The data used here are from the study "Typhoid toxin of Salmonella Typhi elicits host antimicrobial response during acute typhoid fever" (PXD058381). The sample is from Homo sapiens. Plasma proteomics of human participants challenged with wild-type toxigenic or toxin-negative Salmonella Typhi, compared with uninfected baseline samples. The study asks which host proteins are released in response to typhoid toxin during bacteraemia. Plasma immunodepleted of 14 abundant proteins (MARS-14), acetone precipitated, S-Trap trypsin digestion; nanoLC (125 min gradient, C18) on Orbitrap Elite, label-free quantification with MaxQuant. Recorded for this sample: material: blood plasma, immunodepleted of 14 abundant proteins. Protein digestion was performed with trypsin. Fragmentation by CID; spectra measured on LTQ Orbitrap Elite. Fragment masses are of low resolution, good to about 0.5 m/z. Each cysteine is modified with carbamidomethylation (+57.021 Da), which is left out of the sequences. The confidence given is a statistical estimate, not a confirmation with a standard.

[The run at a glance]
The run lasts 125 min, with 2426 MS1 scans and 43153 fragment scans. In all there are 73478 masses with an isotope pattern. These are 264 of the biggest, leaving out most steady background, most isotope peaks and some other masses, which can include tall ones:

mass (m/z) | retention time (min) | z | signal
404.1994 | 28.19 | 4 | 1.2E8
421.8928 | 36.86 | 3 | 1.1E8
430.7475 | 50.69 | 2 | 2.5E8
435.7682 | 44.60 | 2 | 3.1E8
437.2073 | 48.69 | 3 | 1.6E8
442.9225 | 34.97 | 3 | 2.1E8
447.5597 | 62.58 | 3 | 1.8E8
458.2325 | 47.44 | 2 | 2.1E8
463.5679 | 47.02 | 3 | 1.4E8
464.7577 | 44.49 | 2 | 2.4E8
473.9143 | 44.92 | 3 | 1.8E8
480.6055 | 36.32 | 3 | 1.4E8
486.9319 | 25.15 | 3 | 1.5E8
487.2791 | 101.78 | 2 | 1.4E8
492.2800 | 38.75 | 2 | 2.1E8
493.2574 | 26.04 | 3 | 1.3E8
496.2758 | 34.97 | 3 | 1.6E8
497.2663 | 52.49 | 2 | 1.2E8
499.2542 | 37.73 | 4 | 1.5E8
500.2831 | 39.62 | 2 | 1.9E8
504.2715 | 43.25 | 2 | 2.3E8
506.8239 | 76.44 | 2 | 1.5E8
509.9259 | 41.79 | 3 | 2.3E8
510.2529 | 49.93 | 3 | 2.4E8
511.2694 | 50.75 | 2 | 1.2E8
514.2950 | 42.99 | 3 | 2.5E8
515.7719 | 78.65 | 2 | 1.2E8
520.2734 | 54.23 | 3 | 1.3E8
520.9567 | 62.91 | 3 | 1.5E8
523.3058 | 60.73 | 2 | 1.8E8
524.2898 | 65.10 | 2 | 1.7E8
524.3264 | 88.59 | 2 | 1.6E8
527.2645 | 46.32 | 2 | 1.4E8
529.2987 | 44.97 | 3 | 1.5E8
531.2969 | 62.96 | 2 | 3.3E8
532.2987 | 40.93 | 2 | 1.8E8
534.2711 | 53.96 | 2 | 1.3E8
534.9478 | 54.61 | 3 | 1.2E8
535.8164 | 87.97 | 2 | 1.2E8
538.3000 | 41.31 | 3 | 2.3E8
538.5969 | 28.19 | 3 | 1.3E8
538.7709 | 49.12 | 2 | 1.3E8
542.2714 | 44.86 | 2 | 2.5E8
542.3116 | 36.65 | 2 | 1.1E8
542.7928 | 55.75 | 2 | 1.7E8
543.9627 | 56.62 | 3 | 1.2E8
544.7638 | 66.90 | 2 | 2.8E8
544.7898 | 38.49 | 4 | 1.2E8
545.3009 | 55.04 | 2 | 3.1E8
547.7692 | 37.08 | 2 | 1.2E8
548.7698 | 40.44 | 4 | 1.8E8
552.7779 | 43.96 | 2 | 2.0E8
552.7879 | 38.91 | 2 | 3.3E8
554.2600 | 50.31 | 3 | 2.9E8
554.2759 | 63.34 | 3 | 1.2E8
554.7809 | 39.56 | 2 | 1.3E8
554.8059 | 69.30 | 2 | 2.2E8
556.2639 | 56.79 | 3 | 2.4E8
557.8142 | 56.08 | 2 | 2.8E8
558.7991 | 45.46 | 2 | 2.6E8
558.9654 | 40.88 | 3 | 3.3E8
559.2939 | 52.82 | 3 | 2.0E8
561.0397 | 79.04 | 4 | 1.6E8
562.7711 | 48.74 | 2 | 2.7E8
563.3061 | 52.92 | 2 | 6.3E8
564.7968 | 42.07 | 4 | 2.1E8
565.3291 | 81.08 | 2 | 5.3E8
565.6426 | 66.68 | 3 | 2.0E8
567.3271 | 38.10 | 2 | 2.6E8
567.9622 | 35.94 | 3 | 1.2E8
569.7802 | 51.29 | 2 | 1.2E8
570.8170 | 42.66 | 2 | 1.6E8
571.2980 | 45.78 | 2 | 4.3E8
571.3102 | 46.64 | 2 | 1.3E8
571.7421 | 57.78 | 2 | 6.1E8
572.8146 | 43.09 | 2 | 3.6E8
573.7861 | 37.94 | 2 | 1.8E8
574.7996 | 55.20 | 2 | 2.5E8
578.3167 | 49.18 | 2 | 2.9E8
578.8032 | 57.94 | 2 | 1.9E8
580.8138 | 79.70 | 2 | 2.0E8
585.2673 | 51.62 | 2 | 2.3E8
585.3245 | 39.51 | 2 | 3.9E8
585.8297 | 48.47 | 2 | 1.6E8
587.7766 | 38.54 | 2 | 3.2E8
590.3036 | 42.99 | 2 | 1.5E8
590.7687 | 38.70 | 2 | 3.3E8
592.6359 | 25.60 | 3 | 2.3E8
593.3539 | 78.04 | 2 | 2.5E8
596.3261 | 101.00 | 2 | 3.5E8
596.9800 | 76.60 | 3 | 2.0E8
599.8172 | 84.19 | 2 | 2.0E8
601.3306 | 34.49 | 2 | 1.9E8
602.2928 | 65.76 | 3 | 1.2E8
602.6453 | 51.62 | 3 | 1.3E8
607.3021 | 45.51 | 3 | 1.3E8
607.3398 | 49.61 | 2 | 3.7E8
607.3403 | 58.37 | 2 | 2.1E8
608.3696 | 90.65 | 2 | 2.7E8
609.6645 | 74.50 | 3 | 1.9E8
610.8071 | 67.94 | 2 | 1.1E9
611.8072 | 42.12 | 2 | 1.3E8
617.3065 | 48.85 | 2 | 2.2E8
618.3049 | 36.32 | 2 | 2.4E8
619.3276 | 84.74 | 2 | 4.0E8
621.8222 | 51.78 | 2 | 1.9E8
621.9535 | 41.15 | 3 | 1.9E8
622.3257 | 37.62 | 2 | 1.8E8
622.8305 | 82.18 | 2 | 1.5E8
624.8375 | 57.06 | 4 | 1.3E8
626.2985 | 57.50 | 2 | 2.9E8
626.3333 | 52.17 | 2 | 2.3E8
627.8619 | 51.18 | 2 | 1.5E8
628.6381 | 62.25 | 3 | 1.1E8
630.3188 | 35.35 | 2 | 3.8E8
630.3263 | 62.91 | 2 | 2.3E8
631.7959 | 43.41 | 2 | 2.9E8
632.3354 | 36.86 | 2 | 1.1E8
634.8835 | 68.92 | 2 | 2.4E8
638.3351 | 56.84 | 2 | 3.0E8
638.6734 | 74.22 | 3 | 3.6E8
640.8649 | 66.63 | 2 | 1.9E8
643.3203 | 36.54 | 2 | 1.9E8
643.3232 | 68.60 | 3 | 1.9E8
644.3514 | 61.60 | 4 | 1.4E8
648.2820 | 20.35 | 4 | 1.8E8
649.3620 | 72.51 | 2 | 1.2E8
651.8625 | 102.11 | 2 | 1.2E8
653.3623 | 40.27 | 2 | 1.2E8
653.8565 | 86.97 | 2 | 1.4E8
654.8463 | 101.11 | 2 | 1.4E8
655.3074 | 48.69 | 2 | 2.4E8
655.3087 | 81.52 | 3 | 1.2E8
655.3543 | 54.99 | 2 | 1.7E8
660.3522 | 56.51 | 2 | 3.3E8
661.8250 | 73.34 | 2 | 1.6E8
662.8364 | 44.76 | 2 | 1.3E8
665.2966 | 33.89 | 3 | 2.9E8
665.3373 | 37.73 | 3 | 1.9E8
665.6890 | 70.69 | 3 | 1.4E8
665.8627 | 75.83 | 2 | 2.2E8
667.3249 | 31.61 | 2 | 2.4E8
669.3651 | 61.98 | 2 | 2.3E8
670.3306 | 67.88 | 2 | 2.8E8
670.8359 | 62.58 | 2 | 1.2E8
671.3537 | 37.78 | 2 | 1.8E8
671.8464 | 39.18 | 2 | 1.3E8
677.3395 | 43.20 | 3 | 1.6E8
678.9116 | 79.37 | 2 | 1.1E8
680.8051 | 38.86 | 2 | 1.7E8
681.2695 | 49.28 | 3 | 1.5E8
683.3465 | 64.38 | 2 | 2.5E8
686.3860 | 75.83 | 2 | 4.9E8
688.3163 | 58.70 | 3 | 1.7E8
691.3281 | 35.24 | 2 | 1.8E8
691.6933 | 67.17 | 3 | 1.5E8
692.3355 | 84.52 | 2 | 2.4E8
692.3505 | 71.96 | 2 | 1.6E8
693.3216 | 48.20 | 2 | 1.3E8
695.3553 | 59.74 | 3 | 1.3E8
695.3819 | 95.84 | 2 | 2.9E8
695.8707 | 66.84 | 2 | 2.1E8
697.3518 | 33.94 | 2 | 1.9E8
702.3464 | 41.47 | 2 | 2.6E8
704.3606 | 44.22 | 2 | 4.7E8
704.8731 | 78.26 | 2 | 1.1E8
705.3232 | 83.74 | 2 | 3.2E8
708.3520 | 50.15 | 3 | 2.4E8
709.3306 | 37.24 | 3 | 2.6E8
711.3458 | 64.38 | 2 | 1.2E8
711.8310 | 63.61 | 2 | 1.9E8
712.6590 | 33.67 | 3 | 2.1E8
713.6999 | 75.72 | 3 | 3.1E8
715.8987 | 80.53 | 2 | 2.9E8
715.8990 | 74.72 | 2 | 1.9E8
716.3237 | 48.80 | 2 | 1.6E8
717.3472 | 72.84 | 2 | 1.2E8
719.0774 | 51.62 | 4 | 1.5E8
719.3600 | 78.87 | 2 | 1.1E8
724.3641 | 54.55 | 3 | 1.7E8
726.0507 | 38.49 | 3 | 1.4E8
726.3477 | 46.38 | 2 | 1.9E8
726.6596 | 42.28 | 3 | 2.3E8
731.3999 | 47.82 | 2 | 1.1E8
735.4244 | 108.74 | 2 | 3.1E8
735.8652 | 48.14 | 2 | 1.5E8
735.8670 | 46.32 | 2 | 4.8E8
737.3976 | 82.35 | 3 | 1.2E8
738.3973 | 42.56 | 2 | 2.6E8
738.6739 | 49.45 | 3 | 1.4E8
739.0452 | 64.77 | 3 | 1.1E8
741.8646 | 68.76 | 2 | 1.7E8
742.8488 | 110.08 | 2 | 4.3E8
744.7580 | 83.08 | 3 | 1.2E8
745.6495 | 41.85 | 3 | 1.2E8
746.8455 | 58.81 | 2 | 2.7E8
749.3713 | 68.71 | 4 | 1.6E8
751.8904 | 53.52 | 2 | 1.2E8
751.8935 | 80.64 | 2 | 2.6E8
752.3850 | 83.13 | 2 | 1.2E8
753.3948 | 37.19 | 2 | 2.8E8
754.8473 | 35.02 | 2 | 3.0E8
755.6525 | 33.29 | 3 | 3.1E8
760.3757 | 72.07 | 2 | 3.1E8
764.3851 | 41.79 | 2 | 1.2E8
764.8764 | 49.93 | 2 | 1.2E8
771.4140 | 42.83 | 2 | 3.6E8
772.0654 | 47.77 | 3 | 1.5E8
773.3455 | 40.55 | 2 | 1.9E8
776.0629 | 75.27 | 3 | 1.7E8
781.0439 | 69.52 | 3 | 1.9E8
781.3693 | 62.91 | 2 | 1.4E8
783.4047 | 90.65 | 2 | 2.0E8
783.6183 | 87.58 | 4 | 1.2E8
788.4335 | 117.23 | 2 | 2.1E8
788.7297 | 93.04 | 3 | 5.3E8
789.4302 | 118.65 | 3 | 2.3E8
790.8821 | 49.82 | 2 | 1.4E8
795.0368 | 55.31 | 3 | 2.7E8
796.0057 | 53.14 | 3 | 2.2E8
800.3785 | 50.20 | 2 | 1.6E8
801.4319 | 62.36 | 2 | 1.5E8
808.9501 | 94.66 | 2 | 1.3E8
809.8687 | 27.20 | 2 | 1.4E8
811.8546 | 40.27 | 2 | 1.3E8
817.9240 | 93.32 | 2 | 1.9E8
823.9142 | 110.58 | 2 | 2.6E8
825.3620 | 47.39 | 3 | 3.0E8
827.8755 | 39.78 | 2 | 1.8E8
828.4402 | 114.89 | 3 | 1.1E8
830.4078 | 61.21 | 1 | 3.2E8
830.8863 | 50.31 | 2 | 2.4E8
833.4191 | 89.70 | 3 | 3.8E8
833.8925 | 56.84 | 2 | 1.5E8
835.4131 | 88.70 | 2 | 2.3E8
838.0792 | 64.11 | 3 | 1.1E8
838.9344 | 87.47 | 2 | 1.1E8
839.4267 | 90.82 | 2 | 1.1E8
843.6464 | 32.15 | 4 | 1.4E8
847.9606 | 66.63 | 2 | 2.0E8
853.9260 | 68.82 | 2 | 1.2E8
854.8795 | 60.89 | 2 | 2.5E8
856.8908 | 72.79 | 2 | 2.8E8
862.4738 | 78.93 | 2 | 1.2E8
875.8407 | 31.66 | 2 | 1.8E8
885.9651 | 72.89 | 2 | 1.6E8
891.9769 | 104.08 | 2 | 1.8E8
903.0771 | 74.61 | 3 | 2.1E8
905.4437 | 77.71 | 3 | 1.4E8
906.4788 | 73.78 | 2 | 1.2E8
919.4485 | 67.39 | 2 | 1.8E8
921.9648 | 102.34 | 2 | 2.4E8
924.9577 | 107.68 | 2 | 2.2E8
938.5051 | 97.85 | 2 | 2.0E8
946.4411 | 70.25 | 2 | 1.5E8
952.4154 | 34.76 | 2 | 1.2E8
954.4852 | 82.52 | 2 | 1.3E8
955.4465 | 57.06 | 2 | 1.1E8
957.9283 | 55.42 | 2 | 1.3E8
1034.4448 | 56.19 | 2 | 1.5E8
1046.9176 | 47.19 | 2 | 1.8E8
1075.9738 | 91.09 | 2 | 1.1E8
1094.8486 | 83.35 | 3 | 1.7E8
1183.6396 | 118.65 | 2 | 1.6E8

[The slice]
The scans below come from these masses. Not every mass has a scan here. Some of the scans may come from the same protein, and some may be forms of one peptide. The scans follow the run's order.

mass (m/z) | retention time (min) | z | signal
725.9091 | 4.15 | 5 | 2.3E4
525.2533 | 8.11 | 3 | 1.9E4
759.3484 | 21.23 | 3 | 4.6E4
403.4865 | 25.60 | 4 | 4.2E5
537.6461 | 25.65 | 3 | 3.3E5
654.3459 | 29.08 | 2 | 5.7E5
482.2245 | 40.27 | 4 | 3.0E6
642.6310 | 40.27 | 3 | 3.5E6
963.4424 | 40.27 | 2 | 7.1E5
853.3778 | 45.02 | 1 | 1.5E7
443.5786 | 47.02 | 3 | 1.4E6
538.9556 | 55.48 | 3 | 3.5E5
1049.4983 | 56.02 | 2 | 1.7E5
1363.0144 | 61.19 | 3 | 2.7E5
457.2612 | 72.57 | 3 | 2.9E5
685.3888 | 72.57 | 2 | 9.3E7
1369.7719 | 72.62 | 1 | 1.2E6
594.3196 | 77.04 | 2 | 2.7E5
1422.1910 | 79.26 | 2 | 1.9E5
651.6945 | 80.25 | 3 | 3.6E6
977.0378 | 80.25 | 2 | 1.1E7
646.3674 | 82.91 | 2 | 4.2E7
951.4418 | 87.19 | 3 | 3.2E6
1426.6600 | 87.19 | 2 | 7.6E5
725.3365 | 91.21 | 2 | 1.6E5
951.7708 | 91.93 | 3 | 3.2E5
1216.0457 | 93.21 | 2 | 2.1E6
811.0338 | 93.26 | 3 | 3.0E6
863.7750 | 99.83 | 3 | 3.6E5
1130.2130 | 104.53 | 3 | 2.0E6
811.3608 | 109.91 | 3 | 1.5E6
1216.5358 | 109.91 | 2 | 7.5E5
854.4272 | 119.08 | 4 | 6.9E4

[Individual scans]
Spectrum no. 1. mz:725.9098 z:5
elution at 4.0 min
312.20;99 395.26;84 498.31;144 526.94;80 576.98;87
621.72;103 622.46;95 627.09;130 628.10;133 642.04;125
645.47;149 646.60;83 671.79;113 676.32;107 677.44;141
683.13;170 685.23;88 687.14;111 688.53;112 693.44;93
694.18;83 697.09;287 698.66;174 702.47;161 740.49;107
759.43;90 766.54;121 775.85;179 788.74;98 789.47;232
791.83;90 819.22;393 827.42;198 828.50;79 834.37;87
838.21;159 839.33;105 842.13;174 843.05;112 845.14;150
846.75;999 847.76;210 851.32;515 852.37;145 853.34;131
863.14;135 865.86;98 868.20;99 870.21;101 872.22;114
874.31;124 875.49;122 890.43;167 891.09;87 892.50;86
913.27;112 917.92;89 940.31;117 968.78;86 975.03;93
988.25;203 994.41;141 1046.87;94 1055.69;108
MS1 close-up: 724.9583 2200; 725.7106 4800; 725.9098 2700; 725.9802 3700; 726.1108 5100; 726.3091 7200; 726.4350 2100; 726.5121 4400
Peak assignments: 312.20 (y2), 498.31 (y4), 645.47 (y5), 702.47 (y6), 789.47 (y7), 890.43 (y8), 968.78 (y19^2), 1055.69 (y21^2), 994.41 (b9-H2O or b31^3), 646.60 (y5 M+1)
Proposed peptide: SHQSSYGQHGSGSSQSSGYGQHGSSSGQTSGFGQ[Deamidated]HR at M+1 (very likely)
Source protein: Filaggrin-2 (FLG2, Q5D862), a common contaminant

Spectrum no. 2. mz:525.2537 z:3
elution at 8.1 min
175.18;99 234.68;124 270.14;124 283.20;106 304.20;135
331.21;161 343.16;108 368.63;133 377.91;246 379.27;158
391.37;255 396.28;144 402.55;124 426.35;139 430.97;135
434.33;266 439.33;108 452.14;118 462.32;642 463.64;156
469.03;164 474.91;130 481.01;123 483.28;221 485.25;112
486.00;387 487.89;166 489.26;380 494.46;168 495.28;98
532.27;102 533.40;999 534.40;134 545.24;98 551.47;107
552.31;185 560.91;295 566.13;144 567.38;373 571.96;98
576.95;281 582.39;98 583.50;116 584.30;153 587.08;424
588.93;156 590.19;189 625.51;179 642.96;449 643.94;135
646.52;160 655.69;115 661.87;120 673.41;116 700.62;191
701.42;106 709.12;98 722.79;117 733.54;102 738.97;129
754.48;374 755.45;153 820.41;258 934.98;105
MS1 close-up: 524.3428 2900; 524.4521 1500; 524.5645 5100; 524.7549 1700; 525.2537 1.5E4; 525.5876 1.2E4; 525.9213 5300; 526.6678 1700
Peak assignments: 175.18 (y1), 304.20 (y2), 391.37 (y3), 462.32 (y4), 533.40 (y5), 646.52 (y6), 733.54 (y7), 738.97 (y15^2), 582.39 (b6), 754.48 (b8), 377.91 (b8^2), 700.62 (b15^2), 534.40 (y5 M+1), 755.45 (b8 M+1)
Proposed peptide: PGKSPDGDSSLAASER (near certain)
Source protein: Mannose-binding protein C (MBL2, P11226)

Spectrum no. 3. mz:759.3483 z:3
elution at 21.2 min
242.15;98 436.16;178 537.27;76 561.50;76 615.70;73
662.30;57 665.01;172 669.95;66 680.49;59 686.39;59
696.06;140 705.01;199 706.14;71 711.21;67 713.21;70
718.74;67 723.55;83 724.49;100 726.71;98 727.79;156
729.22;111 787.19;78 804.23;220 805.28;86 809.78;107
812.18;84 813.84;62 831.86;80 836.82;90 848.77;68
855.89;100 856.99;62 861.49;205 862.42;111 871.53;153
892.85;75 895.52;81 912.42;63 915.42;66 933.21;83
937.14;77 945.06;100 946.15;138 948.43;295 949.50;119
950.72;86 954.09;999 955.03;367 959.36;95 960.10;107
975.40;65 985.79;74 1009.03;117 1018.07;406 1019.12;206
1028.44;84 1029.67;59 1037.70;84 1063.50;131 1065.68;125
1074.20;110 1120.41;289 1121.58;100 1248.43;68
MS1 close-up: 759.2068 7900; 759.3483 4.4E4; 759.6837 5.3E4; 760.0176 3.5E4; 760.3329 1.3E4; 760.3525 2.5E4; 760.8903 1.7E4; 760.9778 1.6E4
Peak assignments: 436.16 (y3), 537.27 (y4), 804.23 (y7), 861.49 (y8), 948.43 (y9), 1063.50 (y10), 1120.41 (y11), 1248.43 (y12), 705.01 (y13^2), 954.09 (y18^2), 1018.07 (y19^2), 242.15 (b2), 1028.44 (b9), 665.01 (b12^2), 813.84 (b16^2), 1065.68 (b20^2), 945.06 (y18-H2O^2), 1009.03 (y19-H2O^2), 727.79 (b14-H2O^2), 805.28 (y7 M+1), 862.42 (y8 M+1), 949.50 (y9 M+1), 1121.58 (y11 M+1)
Proposed peptide: LQKPGQDTCQGDSGGPLTCEK (near certain)
Source protein: Factor VII-activating protease (HABP2, Q14520)

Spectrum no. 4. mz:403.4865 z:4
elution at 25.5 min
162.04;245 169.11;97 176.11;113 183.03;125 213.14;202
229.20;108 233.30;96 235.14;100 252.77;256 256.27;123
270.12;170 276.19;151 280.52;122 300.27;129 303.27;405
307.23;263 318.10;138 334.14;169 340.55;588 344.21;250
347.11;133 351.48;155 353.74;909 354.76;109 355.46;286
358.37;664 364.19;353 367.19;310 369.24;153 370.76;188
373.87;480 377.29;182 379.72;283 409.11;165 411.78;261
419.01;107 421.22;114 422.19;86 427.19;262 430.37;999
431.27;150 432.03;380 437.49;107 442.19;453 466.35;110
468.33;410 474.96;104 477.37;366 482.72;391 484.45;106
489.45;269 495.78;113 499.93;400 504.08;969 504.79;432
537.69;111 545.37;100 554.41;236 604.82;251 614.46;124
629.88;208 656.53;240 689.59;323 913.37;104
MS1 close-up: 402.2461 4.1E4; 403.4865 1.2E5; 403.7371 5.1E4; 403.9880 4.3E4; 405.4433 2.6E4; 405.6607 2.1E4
Peak assignments: 379.72 (y7^2), 430.37 (y8^2), 554.41 (y10^2), 499.93 (y13^3), 270.12 (b2), 367.19 (b3), 252.77 (b4^2), 303.27 (b5^2), 427.19 (b7^2 or y3-NH3), 504.08 (y9^2 or b4)
Proposed peptide: IRPHTFTGLSGLRR (near certain)
Source protein: Insulin-like growth factor-binding protein complex acid labile subunit (IGFALS, P35858)

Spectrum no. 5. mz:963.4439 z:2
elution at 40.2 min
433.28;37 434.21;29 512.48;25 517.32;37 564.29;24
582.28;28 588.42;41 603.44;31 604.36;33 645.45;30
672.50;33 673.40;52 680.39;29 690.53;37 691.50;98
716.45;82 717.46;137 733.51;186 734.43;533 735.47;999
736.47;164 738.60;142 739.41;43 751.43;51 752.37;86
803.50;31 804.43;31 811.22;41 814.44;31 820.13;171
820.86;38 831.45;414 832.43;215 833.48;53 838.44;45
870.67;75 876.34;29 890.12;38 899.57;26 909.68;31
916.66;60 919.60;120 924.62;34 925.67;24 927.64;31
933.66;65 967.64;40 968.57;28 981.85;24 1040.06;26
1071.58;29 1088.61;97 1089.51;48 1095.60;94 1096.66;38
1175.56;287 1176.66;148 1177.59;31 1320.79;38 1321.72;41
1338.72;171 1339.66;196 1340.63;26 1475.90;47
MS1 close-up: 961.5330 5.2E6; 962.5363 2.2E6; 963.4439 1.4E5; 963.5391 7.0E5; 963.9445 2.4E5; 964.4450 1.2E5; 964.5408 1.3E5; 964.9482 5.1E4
Peak assignments: 603.44 (y4), 734.43 (y5), 831.45 (y6), 1088.61 (y8), 1338.72 (y10), 1475.90 (y11), 738.60 (y11^2), 820.13 (y12^2), 870.67 (y13^2), 751.43 (b5), 838.44 (b6), 1095.60 (b8), 716.45 (y5-H2O), 717.46 (y5-NH3), 814.44 (y6-NH3), 1071.58 (y8-NH3), 1320.79 (y10-H2O), 1321.72 (y10-NH3), 433.28 (b3-H2O), 733.51 (b5-H2O), 1175.56 (y9 or b9-NH3), 832.43 (y6 M+1), 1089.51 (y8 M+1), 1096.66 (b8 M+1)
Proposed peptide: WTYHYSEKPMNWQR (near certain)
Source protein: L-selectin (SELL, P14151)

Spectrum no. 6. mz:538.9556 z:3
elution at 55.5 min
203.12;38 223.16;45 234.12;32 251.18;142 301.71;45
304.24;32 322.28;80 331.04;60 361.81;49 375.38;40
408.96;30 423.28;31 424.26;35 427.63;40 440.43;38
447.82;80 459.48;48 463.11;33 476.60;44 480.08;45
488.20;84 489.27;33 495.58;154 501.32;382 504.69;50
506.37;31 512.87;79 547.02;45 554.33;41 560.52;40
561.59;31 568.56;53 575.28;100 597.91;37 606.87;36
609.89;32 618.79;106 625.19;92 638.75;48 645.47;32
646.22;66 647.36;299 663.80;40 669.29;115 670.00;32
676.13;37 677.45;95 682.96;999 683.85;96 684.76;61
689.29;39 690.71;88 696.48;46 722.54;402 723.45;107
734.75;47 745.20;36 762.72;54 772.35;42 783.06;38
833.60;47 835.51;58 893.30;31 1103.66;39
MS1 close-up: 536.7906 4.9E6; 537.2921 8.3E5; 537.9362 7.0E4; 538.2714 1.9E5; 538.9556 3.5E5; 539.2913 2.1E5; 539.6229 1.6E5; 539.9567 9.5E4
Peak assignments: 375.38 (y3), 488.20 (y4), 625.19 (y5), 722.54 (y6), 835.51 (y7), 547.02 (y9^2), 575.28 (y10^2), 618.79 (y11^2), 647.36 (y12^2), 682.96 (y13^2), 501.32 (y14^3), 251.18 (b2), 322.28 (b3), 893.30 (b9), 677.45 (b13^2), 223.16 (a2), 495.58 (b10^2 or y14-H2O^3), 489.27 (y4 M+1), 723.45 (y6 M+1)
Proposed peptide: LHAGSGPCLPHLLSR (near certain)
Source protein: Alpha-2-antiplasmin (SERPINF2, P08697)

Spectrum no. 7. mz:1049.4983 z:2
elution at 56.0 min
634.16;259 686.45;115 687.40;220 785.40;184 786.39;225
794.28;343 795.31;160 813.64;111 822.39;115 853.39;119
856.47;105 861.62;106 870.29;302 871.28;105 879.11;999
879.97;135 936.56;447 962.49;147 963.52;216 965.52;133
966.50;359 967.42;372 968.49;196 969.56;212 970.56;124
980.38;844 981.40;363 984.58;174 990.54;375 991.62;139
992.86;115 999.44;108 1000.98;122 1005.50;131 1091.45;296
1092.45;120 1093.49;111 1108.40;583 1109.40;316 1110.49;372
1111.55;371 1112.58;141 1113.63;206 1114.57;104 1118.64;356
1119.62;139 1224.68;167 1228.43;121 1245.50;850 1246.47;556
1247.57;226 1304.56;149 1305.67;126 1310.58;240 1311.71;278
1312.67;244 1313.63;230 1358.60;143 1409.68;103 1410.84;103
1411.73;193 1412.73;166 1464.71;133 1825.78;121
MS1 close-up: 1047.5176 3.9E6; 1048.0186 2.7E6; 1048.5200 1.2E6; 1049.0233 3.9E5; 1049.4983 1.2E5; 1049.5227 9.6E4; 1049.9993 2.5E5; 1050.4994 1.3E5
Peak assignments: 634.16 (y6), 794.28 (y7), 980.38 (y8), 1108.40 (y9), 1245.50 (y10), 1358.60 (y11), 822.39 (y14^2), 879.11 (y15^2), 936.56 (y16^2), 853.39 (b8), 990.54 (b9), 1118.64 (b10), 1304.56 (b11), 1464.71 (b12), 1091.45 (y9-NH3), 1228.43 (y10-NH3), 795.31 (y7 M+1), 981.40 (y8 M+1), 991.62 (b9 M+1), 1092.45 (y9-NH3 M+1), 1109.40 (y9 M+1), 1119.62 (b10 M+1), 1246.47 (y10 M+1), 1305.67 (b11 M+1)
Proposed peptide: ILDLGNNIHQWCGSNSNR (near certain)
Source protein: Gelsolin (GSN, P06396)

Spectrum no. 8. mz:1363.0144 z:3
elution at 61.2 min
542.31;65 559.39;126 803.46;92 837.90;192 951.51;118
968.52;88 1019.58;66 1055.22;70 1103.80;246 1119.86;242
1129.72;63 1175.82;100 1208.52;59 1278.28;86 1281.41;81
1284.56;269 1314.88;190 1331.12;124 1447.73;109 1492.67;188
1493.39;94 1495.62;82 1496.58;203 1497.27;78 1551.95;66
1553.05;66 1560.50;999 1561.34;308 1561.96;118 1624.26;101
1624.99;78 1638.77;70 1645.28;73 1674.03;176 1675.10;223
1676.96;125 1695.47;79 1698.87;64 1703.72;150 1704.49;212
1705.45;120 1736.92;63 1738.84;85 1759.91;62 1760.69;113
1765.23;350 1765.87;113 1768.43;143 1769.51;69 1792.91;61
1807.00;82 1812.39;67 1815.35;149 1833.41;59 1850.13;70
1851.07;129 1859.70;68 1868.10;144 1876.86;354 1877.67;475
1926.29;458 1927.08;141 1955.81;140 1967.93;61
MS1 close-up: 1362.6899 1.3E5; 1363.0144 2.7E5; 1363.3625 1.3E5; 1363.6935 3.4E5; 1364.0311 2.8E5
Peak assignments: -
Proposed peptide: no peptide assigned

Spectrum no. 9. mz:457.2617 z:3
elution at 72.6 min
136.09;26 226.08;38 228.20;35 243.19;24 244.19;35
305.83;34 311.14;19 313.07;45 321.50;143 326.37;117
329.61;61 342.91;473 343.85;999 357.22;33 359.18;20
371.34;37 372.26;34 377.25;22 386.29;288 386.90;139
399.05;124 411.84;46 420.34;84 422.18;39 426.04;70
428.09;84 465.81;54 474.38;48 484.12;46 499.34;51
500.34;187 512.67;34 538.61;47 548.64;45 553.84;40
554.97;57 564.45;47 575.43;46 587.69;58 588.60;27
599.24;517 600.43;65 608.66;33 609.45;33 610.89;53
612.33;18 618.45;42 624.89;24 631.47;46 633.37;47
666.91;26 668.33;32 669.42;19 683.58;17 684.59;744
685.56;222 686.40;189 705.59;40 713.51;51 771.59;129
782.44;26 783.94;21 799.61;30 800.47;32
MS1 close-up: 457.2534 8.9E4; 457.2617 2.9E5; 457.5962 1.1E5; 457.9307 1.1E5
Peak assignments: 474.38 (y4), 684.59 (y6), 342.91 (y6^2), 771.59 (y7), 386.29 (y7^2), 564.45 (y10^2), 243.19 (b2), 500.34 (b4), 599.24 (b5), 343.85 (b6^2), 600.43 (b5 M+1), 685.56 (y6 M+1)
Proposed peptide: NQEQVSPLTLLK (near certain)
Source protein: Alpha-2-antiplasmin (SERPINF2, P08697)

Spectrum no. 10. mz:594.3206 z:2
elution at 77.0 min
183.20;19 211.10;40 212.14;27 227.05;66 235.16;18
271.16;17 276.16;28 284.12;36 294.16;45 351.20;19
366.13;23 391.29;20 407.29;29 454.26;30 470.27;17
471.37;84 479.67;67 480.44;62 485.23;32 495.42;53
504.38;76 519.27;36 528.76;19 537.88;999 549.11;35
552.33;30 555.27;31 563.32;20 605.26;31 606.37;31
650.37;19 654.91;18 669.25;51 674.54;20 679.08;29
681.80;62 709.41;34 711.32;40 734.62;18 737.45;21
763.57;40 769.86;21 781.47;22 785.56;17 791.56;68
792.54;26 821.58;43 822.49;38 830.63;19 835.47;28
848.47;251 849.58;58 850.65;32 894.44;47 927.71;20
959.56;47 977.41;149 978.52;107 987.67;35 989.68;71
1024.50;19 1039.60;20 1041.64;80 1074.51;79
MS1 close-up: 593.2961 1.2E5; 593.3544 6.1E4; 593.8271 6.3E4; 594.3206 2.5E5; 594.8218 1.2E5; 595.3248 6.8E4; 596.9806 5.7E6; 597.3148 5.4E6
Peak assignments: 294.16 (y2), 407.29 (y3), 504.38 (y4), 605.26 (y5), 848.47 (y8), 977.41 (y9), 1074.51 (y10), 537.88 (y10^2), 211.10 (b2), 454.26 (b5), 781.47 (b8), 894.44 (b9), 1041.64 (b10), 276.16 (y2-H2O), 959.56 (y9-H2O), 555.27 (a6), 849.58 (y8 M+1), 978.52 (y9 M+1)
Proposed peptide: LPEGGETPLFK (near certain)
Source protein: Gelsolin (GSN, P06396) (or a close relative)

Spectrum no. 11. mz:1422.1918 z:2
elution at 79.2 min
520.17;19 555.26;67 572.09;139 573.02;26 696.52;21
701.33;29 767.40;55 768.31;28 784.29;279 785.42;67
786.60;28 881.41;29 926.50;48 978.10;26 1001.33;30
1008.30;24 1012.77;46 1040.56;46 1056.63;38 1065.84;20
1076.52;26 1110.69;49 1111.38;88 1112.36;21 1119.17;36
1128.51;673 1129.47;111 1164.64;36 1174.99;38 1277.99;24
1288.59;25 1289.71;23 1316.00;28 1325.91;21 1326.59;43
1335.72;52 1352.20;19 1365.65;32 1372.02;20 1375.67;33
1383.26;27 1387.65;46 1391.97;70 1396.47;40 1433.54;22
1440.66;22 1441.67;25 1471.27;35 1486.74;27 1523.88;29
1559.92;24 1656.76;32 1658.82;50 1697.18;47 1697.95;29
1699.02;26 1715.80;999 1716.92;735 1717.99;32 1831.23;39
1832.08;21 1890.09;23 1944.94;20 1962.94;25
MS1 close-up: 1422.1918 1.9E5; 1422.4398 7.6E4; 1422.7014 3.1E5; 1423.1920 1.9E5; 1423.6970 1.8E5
Peak assignments: 701.33 (y6), 1288.59 (y11), 1375.67 (y12), 1658.82 (y15), 1715.80 (y16), 572.09 (b4), 784.29 (b6), 1128.51 (b9), 555.26 (b4-NH3), 767.40 (b6-NH3), 1111.38 (b9-NH3), 1440.66 (a13), 573.02 (b4 M+1), 768.31 (b6-NH3 M+1), 785.42 (b6 M+1), 1112.36 (b9-NH3 M+1), 1129.47 (b9 M+1), 1289.71 (y11 M+1), 1716.92 (y16 M+1)
Proposed peptide: NWRDPDQTDGLGLSYLSSHIANVER (very likely)
Source protein: Gelsolin (GSN, P06396)

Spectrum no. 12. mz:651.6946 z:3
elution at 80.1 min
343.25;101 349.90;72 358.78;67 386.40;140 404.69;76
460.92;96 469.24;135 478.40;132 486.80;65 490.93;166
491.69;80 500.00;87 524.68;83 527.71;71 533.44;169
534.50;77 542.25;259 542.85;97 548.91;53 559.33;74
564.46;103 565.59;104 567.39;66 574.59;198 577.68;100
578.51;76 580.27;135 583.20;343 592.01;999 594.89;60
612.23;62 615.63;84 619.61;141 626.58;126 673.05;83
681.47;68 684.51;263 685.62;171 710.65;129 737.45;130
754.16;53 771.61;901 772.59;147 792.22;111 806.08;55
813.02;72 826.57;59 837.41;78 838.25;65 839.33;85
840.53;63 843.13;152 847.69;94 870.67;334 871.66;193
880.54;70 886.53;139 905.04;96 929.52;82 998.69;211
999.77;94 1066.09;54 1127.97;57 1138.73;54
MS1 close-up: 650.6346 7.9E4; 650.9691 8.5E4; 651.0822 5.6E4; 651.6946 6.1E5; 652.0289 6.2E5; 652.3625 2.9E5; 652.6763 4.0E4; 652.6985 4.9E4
Against scan 9, the neutral mass is about 583.30 Da heavier. Shared peaks include that scan's y6, y7, y7^2 and y10^2. Moved by the same mass: scan 9's b2 to 826.57 (b8 here).
Peak assignments: 684.51 (y6), 771.61 (y7), 386.40 (y7^2), 870.67 (y8), 998.69 (y9), 500.00 (y9^2), 564.46 (y10^2), 806.08 (y15^2), 343.25 (b3), 826.57 (b8), 478.40 (b9^2), 542.25 (b10^2), 592.01 (b11^2), 619.61 (y11-H2O^2), 567.39 (b6-NH3), 681.47 (b7-NH3), 533.44 (b10-H2O^2), 583.20 (b11-H2O^2), 626.58 (b12-H2O^2), 469.24 (b5-H2O or b9-H2O^2), 847.69 (b16^2 or y16-H2O^2), 772.59 (y7 M+1), 871.66 (y8 M+1), 999.77 (y9 M+1)
Proposed peptide: QLTSGPNQEQVSPLTLLK (very likely)
Source protein: Alpha-2-antiplasmin (SERPINF2, P08697)

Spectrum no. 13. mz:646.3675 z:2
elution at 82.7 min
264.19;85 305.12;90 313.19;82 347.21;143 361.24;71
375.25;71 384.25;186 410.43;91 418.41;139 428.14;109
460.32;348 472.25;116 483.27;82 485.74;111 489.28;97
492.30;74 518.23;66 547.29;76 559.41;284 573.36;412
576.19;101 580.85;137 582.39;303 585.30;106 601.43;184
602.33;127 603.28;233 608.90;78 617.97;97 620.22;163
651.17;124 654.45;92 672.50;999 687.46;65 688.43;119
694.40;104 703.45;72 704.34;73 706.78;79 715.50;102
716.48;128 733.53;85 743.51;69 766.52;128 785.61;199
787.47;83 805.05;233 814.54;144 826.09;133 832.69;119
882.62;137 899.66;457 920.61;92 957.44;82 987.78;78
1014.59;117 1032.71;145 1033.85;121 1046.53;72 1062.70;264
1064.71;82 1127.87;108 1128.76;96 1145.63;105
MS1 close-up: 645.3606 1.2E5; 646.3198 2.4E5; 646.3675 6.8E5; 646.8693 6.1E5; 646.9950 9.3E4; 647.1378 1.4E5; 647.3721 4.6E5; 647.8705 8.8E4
Peak assignments: 347.21 (y3), 559.41 (y5), 832.69 (y8), 733.53 (b7), 1046.53 (b10), 1145.63 (b11), 573.36 (b11^2), 715.50 (b7-H2O), 375.25 (a3), 460.32 (y4 or b4), 814.54 (b8-H2O or y8-H2O)
Proposed peptide: [Formyl]-FKVGTDGVITVK (long shot); or FKVGT[Formyl]DGVITVK (long shot); or FSSLKGVPTEVK (long shot)
Source protein: Cadherin-1 (CDH1, P12830), if the peptide is right

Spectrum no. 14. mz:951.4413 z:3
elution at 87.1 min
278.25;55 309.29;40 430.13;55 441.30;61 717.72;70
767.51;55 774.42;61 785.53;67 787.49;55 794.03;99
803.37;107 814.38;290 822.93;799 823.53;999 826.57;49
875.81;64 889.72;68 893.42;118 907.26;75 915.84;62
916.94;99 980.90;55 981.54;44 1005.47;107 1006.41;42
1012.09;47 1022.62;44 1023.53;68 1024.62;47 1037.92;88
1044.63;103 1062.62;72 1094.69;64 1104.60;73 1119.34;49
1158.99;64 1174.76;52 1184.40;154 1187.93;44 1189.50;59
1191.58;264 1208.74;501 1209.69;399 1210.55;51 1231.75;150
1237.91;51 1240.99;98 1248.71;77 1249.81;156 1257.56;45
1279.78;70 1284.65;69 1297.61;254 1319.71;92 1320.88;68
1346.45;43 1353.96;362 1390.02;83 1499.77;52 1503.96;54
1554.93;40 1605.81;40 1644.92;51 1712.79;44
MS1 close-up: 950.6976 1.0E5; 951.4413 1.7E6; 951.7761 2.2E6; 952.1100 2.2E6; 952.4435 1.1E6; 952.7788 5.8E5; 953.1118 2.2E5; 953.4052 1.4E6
Peak assignments: 1104.60 (y9), 1248.71 (y11), 1319.71 (y12), 774.42 (y14^2), 1644.92 (y15), 822.93 (y15^2), 1037.92 (y19^2), 893.42 (b7), 1022.62 (b8), 1208.74 (b10), 767.51 (b13^2), 1184.40 (b21^2), 1240.99 (b22^2), 1353.96 (b24^2), 1005.47 (b8-NH3), 794.03 (b14-H2O^2), 1231.75 (b22-H2O^2), 814.38 (y15-NH3^2 or y15-H2O^2), 1191.58 (y10 or b10-NH3), 1006.41 (b8-NH3 M+1), 1209.69 (b10 M+1), 1320.88 (y12 M+1)
Proposed peptide: LTYTNWNEGEPNNAGSDEDCVLLLK (near certain)
Source protein: Mannose-binding protein C (MBL2, P11226)

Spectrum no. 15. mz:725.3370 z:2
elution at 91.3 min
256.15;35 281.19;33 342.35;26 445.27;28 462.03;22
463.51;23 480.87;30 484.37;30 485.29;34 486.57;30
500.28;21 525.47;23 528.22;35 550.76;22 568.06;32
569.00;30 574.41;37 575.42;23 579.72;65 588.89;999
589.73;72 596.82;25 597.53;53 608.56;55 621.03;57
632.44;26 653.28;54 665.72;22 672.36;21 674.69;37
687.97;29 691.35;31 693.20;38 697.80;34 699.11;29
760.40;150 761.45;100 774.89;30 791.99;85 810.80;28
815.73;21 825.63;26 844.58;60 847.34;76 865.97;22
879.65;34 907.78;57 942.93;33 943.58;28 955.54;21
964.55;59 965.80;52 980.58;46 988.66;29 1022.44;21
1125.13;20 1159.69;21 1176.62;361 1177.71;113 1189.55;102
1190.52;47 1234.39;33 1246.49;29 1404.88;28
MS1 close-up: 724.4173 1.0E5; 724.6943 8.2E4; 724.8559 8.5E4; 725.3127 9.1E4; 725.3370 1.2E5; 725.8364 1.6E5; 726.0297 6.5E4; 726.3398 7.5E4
Peak assignments: 574.41 (y6), 760.40 (y7), 964.55 (y9), 1176.62 (y11), 588.89 (y11^2), 1189.55 (b11), 1246.49 (b12), 256.15 (b3-H2O), 672.36 (b7-H2O), 1177.71 (y11 M+1), 1190.52 (b11 M+1)
Proposed peptide: GSEPDGFWEALGGK (near certain)
Source protein: Gelsolin (GSN, P06396)

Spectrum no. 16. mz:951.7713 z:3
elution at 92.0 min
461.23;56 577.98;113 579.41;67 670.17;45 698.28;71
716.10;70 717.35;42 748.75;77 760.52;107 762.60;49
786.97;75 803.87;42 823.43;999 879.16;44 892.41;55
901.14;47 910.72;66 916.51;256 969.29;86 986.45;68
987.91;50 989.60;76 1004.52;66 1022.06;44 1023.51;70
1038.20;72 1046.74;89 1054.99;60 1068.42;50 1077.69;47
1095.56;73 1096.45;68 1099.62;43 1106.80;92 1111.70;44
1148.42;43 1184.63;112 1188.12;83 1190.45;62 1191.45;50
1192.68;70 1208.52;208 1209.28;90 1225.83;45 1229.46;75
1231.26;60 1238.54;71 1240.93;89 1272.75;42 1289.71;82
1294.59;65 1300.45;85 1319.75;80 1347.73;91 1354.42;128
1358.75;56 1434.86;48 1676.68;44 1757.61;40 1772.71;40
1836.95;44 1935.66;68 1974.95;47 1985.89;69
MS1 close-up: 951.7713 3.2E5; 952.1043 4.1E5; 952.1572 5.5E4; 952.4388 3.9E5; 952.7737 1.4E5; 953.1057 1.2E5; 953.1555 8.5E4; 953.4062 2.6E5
Peak assignments: 989.60 (y8), 1319.75 (y12), 717.35 (y13^2), 823.43 (y15^2), 916.51 (y17^2), 1038.20 (y19^2), 1188.12 (y21^2), 1238.54 (y22^2), 1208.52 (b10), 1054.99 (b19^2), 1184.63 (b21^2), 1240.93 (b22^2), 1354.42 (b24^2), 461.23 (b4-H2O), 1004.52 (b8-H2O)
Proposed peptide: LTYTNWNEGEPN[Deamidated]NAGSDEDCVLLLK (toss-up); or LTYTNWNEGEPNN[Deamidated]AGSDEDCVLLLK (toss-up)
Source protein: Mannose-binding protein C (MBL2, P11226)

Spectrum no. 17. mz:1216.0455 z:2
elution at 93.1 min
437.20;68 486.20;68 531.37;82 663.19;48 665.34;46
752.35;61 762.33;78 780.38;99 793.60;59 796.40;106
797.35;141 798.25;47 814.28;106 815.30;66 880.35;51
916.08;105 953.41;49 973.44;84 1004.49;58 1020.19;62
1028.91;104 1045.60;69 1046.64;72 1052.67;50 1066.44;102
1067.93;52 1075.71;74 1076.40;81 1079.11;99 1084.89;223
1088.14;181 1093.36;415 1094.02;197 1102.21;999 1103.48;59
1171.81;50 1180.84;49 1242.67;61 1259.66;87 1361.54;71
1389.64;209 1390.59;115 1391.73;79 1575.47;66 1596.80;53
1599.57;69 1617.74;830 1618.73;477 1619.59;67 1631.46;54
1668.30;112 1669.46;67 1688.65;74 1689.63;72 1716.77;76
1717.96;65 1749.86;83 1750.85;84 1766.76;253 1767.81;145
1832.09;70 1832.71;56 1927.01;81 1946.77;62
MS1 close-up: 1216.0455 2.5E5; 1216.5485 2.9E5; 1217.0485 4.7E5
Peak assignments: 665.34 (y5), 1617.74 (y14), 1716.77 (y15), 973.44 (y17^2), 1066.44 (y18^2), 486.20 (b4), 814.28 (b7), 1259.66 (b11), 1596.80 (b14), 1766.76 (b16), 1927.01 (b17), 1102.21 (b19^2), 1599.57 (y14-H2O), 796.40 (b7-H2O), 797.35 (b7-NH3), 1749.86 (b16-NH3), 798.25 (b7-NH3 M+1), 815.30 (b7 M+1), 1618.73 (y14 M+1), 1717.96 (y15 M+1), 1750.85 (b16-NH3 M+1), 1767.81 (b16 M+1)
Proposed peptide: NGQWNDVPCSTSHLAVCEFPI (near certain)
Source protein: Mannose-binding protein C (MBL2, P11226)

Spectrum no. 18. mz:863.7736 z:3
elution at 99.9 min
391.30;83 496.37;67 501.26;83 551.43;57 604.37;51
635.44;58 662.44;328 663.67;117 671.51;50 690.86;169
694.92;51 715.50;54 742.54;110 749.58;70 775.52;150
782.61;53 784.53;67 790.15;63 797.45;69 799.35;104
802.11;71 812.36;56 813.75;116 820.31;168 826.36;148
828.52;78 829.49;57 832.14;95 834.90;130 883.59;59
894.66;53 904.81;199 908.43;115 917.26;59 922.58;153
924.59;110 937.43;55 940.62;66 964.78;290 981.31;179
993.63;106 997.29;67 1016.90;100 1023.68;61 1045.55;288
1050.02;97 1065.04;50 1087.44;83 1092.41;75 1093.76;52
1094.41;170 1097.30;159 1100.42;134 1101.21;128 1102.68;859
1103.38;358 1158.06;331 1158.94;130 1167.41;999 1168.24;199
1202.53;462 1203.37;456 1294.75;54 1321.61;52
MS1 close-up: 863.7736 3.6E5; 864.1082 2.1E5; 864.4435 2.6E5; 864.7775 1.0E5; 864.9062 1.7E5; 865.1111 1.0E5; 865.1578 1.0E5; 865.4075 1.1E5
Peak assignments: 391.30 (y3), 662.44 (y6), 775.52 (y7), 922.58 (y8), 993.63 (y9), 924.59 (y16^2), 981.31 (y17^2), 1016.90 (y18^2), 1045.55 (y19^2), 1102.68 (y20^2), 1167.41 (y21^2), 1202.53 (y22^2), 501.26 (b5), 742.54 (b8), 799.35 (b15^2), 834.90 (b16^2), 908.43 (b17^2), 964.78 (b18^2), 1050.02 (b20^2), 1100.42 (b21^2), 1158.06 (b22^2), 1093.76 (y20-H2O^2), 790.15 (b15-H2O^2)
Proposed peptide: NAAEN[Deamidated]GAIQNLIKEEAFLGITDEK (likely); or NAAENGAIQN[Deamidated]LIKEEAFLGITDEK (long shot)
Source protein: Mannose-binding protein C (MBL2, P11226)

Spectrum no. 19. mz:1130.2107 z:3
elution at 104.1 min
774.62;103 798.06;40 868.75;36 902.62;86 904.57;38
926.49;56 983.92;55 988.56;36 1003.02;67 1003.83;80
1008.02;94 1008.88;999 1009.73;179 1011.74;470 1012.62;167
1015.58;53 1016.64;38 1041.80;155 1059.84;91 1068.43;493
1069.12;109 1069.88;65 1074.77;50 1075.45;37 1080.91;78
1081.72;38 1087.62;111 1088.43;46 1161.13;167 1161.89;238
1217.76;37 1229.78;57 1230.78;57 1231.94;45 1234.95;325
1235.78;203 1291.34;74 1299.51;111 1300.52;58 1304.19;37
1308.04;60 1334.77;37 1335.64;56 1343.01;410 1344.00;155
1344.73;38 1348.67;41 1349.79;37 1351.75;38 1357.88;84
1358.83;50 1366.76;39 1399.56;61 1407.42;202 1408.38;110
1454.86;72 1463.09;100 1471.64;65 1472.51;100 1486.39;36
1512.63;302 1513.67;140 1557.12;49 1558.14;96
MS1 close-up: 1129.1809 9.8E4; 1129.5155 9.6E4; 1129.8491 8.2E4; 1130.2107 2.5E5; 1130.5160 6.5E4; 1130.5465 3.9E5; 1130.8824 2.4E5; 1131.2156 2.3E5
Peak assignments: 902.62 (y7), 1015.58 (y8), 1229.78 (y10), 1357.88 (y11), 926.49 (y15^2), 1011.74 (y17^2), 1068.43 (y18^2), 1161.89 (y19^2), 1234.95 (y20^2), 1343.01 (y22^2), 1471.64 (y24^2), 1087.62 (y27^3), 1366.76 (b12), 1348.67 (b12-H2O), 1349.79 (b12-H2O M+1), 1358.83 (y11 M+1)
Proposed peptide: AGFGNQESEFWLGNEN[Deamidated]LHQLTLQGNWELR (toss-up); or AGFGNQESEFWLGNENLHQ[Deamidated]LTLQGNWELR (long shot); or AGFGNQESEFWLGN[Deamidated]ENLHQLTLQGNWELR (long shot)
Source protein: Ficolin-3 (FCN3, O75636)

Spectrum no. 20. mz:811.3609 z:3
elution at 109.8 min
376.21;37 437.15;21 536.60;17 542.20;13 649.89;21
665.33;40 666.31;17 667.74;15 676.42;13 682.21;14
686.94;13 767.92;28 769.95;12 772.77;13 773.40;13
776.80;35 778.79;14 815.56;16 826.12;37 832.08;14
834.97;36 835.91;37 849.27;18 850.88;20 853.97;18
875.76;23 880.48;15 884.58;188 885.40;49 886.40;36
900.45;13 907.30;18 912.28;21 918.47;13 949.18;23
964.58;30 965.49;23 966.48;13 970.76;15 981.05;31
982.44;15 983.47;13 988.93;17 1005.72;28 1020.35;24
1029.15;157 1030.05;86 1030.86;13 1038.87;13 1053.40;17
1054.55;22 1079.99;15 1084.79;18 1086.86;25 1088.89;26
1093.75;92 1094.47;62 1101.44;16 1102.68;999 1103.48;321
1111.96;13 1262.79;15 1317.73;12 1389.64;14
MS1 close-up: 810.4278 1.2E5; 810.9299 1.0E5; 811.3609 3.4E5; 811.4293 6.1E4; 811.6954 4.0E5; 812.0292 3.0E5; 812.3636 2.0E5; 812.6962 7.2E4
Peak assignments: 376.21 (y3), 665.33 (y5), 912.28 (b8), 834.97 (b15^2), 884.58 (b16^2), 1029.15 (b18^2), 1102.68 (b19^2), 1093.75 (b19-H2O^2), 666.31 (y5 M+1)
Proposed peptide: N[Deamidated]GQWNDVPCSTSHLAVCEFPI (toss-up); or NGQWN[Deamidated]DVPCSTSHLAVCEFPI (long shot)
Source protein: Mannose-binding protein C (MBL2, P11226), if the peptide is right

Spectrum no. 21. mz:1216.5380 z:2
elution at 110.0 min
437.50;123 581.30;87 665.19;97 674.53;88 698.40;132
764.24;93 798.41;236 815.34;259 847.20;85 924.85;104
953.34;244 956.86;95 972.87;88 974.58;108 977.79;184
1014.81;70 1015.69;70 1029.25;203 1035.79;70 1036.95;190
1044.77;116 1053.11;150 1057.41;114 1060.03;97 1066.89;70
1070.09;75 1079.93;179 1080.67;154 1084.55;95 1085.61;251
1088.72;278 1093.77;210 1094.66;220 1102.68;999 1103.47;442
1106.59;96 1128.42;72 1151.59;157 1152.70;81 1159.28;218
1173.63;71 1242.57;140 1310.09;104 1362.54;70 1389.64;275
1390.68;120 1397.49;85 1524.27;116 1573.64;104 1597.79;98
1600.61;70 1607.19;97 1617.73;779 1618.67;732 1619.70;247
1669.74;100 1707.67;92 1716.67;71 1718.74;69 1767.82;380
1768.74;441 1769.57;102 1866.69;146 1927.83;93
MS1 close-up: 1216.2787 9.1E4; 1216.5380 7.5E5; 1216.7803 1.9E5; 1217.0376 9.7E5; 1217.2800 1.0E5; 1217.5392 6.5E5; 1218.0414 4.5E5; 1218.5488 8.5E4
Relative to scan 17, the neutral mass is about 0.99 Da heavier. Shared peaks include scan 17's b19^2, y5, y14, y15 and y18^2.
Peak assignments: 665.19 (y5), 764.24 (y6), 1085.61 (y9), 1617.73 (y14), 1716.67 (y15), 1066.89 (y18^2), 815.34 (b7), 1597.79 (b14), 1767.82 (b16), 1927.83 (b17), 1102.68 (b19^2), 698.40 (b6-H2O), 798.41 (b7-NH3), 1242.57 (b11-H2O), 1159.28 (y20^2 or b10), 1618.67 (y14 M+1), 1768.74 (b16 M+1)
Proposed peptide: N[Deamidated]GQWNDVPCSTSHLAVCEFPI (toss-up); or NGQWN[Deamidated]DVPCSTSHLAVCEFPI (long shot)
Source protein: Mannose-binding protein C (MBL2, P11226)

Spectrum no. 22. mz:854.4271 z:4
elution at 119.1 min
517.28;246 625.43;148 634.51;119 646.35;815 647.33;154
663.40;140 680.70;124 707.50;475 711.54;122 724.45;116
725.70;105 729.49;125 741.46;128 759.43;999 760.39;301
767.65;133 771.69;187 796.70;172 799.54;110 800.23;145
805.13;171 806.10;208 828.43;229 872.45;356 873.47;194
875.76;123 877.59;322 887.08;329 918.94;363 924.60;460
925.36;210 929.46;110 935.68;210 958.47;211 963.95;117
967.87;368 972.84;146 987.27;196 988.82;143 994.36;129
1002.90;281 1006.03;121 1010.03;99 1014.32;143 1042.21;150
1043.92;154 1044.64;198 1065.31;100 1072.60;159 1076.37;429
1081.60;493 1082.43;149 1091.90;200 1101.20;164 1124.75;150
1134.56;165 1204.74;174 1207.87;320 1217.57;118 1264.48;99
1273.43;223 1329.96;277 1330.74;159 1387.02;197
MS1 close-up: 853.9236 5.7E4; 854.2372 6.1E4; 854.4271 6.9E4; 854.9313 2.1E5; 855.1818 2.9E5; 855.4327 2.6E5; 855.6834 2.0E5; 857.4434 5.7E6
Peak assignments: 646.35 (y6), 759.43 (y7), 1204.74 (y11), 1043.92 (y19^2), 1134.56 (b20^2), 1207.87 (b21^2), 1264.48 (b22^2), 741.46 (y7-H2O), 647.33 (y6 M+1), 760.39 (y7 M+1)
Proposed peptide: QSTGLM[Oxidation]EYCLEVIKENDPSGFLQISDALIK (very likely)
Source protein: Tripartite motif-containing protein 67 (TRIM67, Q6ZTA4)

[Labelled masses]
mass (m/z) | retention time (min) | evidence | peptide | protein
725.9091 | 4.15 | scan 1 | SHQSSYGQHGSGSSQSSGYGQHGSSSGQTSGFGQ[Deamidated]HR at M+1 | FLG2, a contaminant
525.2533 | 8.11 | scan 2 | PGKSPDGDSSLAASER | MBL2
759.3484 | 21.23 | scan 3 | LQKPGQDTCQGDSGGPLTCEK | HABP2
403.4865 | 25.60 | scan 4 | IRPHTFTGLSGLRR | IGFALS
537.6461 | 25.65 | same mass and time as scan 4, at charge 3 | IRPHTFTGLSGLRR | IGFALS
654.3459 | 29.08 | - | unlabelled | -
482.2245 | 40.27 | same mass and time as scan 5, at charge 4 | WTYHYSEKPMNWQR | SELL
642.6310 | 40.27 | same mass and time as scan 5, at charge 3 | WTYHYSEKPMNWQR | SELL
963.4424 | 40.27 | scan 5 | WTYHYSEKPMNWQR | SELL
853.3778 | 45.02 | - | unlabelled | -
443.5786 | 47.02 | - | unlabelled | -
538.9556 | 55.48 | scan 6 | LHAGSGPCLPHLLSR | SERPINF2
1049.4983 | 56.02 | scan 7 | ILDLGNNIHQWCGSNSNR | GSN
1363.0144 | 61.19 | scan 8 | unlabelled | -
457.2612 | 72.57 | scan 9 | NQEQVSPLTLLK | SERPINF2
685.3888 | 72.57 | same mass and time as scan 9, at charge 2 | NQEQVSPLTLLK | SERPINF2
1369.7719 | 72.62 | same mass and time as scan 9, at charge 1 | NQEQVSPLTLLK | SERPINF2
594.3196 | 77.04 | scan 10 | LPEGGETPLFK | GSN (or a close relative)
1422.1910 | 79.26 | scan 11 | NWRDPDQTDGLGLSYLSSHIANVER | GSN
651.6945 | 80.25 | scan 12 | QLTSGPNQEQVSPLTLLK | SERPINF2
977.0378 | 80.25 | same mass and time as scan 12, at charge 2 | QLTSGPNQEQVSPLTLLK | SERPINF2
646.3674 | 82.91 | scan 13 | [Formyl]-FKVGTDGVITVK (only a guess) | CDH1, if the peptide is right
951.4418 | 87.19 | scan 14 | LTYTNWNEGEPNNAGSDEDCVLLLK | MBL2
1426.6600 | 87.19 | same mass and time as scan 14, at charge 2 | LTYTNWNEGEPNNAGSDEDCVLLLK | MBL2
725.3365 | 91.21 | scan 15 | GSEPDGFWEALGGK | GSN
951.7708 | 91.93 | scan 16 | LTYTNWNEGEPN[Deamidated]NAGSDEDCVLLLK (site uncertain) | MBL2
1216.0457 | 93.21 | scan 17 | NGQWNDVPCSTSHLAVCEFPI | MBL2
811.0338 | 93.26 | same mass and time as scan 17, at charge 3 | NGQWNDVPCSTSHLAVCEFPI | MBL2
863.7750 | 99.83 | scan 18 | NAAEN[Deamidated]GAIQNLIKEEAFLGITDEK (site uncertain) | MBL2
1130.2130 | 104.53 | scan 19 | AGFGNQESEFWLGNEN[Deamidated]LHQLTLQGNWELR (site uncertain) | FCN3
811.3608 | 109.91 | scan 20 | N[Deamidated]GQWNDVPCSTSHLAVCEFPI (uncertain) | MBL2, if the peptide is right
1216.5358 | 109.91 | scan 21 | N[Deamidated]GQWNDVPCSTSHLAVCEFPI (site uncertain) | MBL2
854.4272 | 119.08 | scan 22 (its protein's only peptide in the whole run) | QSTGLM[Oxidation]EYCLEVIKENDPSGFLQISDALIK | TRIM67 (rests on one peptide)

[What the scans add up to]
- Scans 2, 14, 16, 17, 18 and 21: 4 peptides of Mannose-binding protein C (MBL2, P11226). These scans cover residues 97-112, 167-190 and 203-248 of its 248 residues. Scan 20 may belong here too.
- Scans 6, 9 and 12: 3 peptides of Alpha-2-antiplasmin (SERPINF2, P08697). These scans cover residues 34-51 and 136-150 of its 491 residues.
- Scans 7, 10, 11 and 15: 4 peptides of Gelsolin (GSN, P06396). These scans cover residues 217-234, 380-390, 395-419 and 635-648 of its 782 residues. 1 of the peptides could also come from a close relative.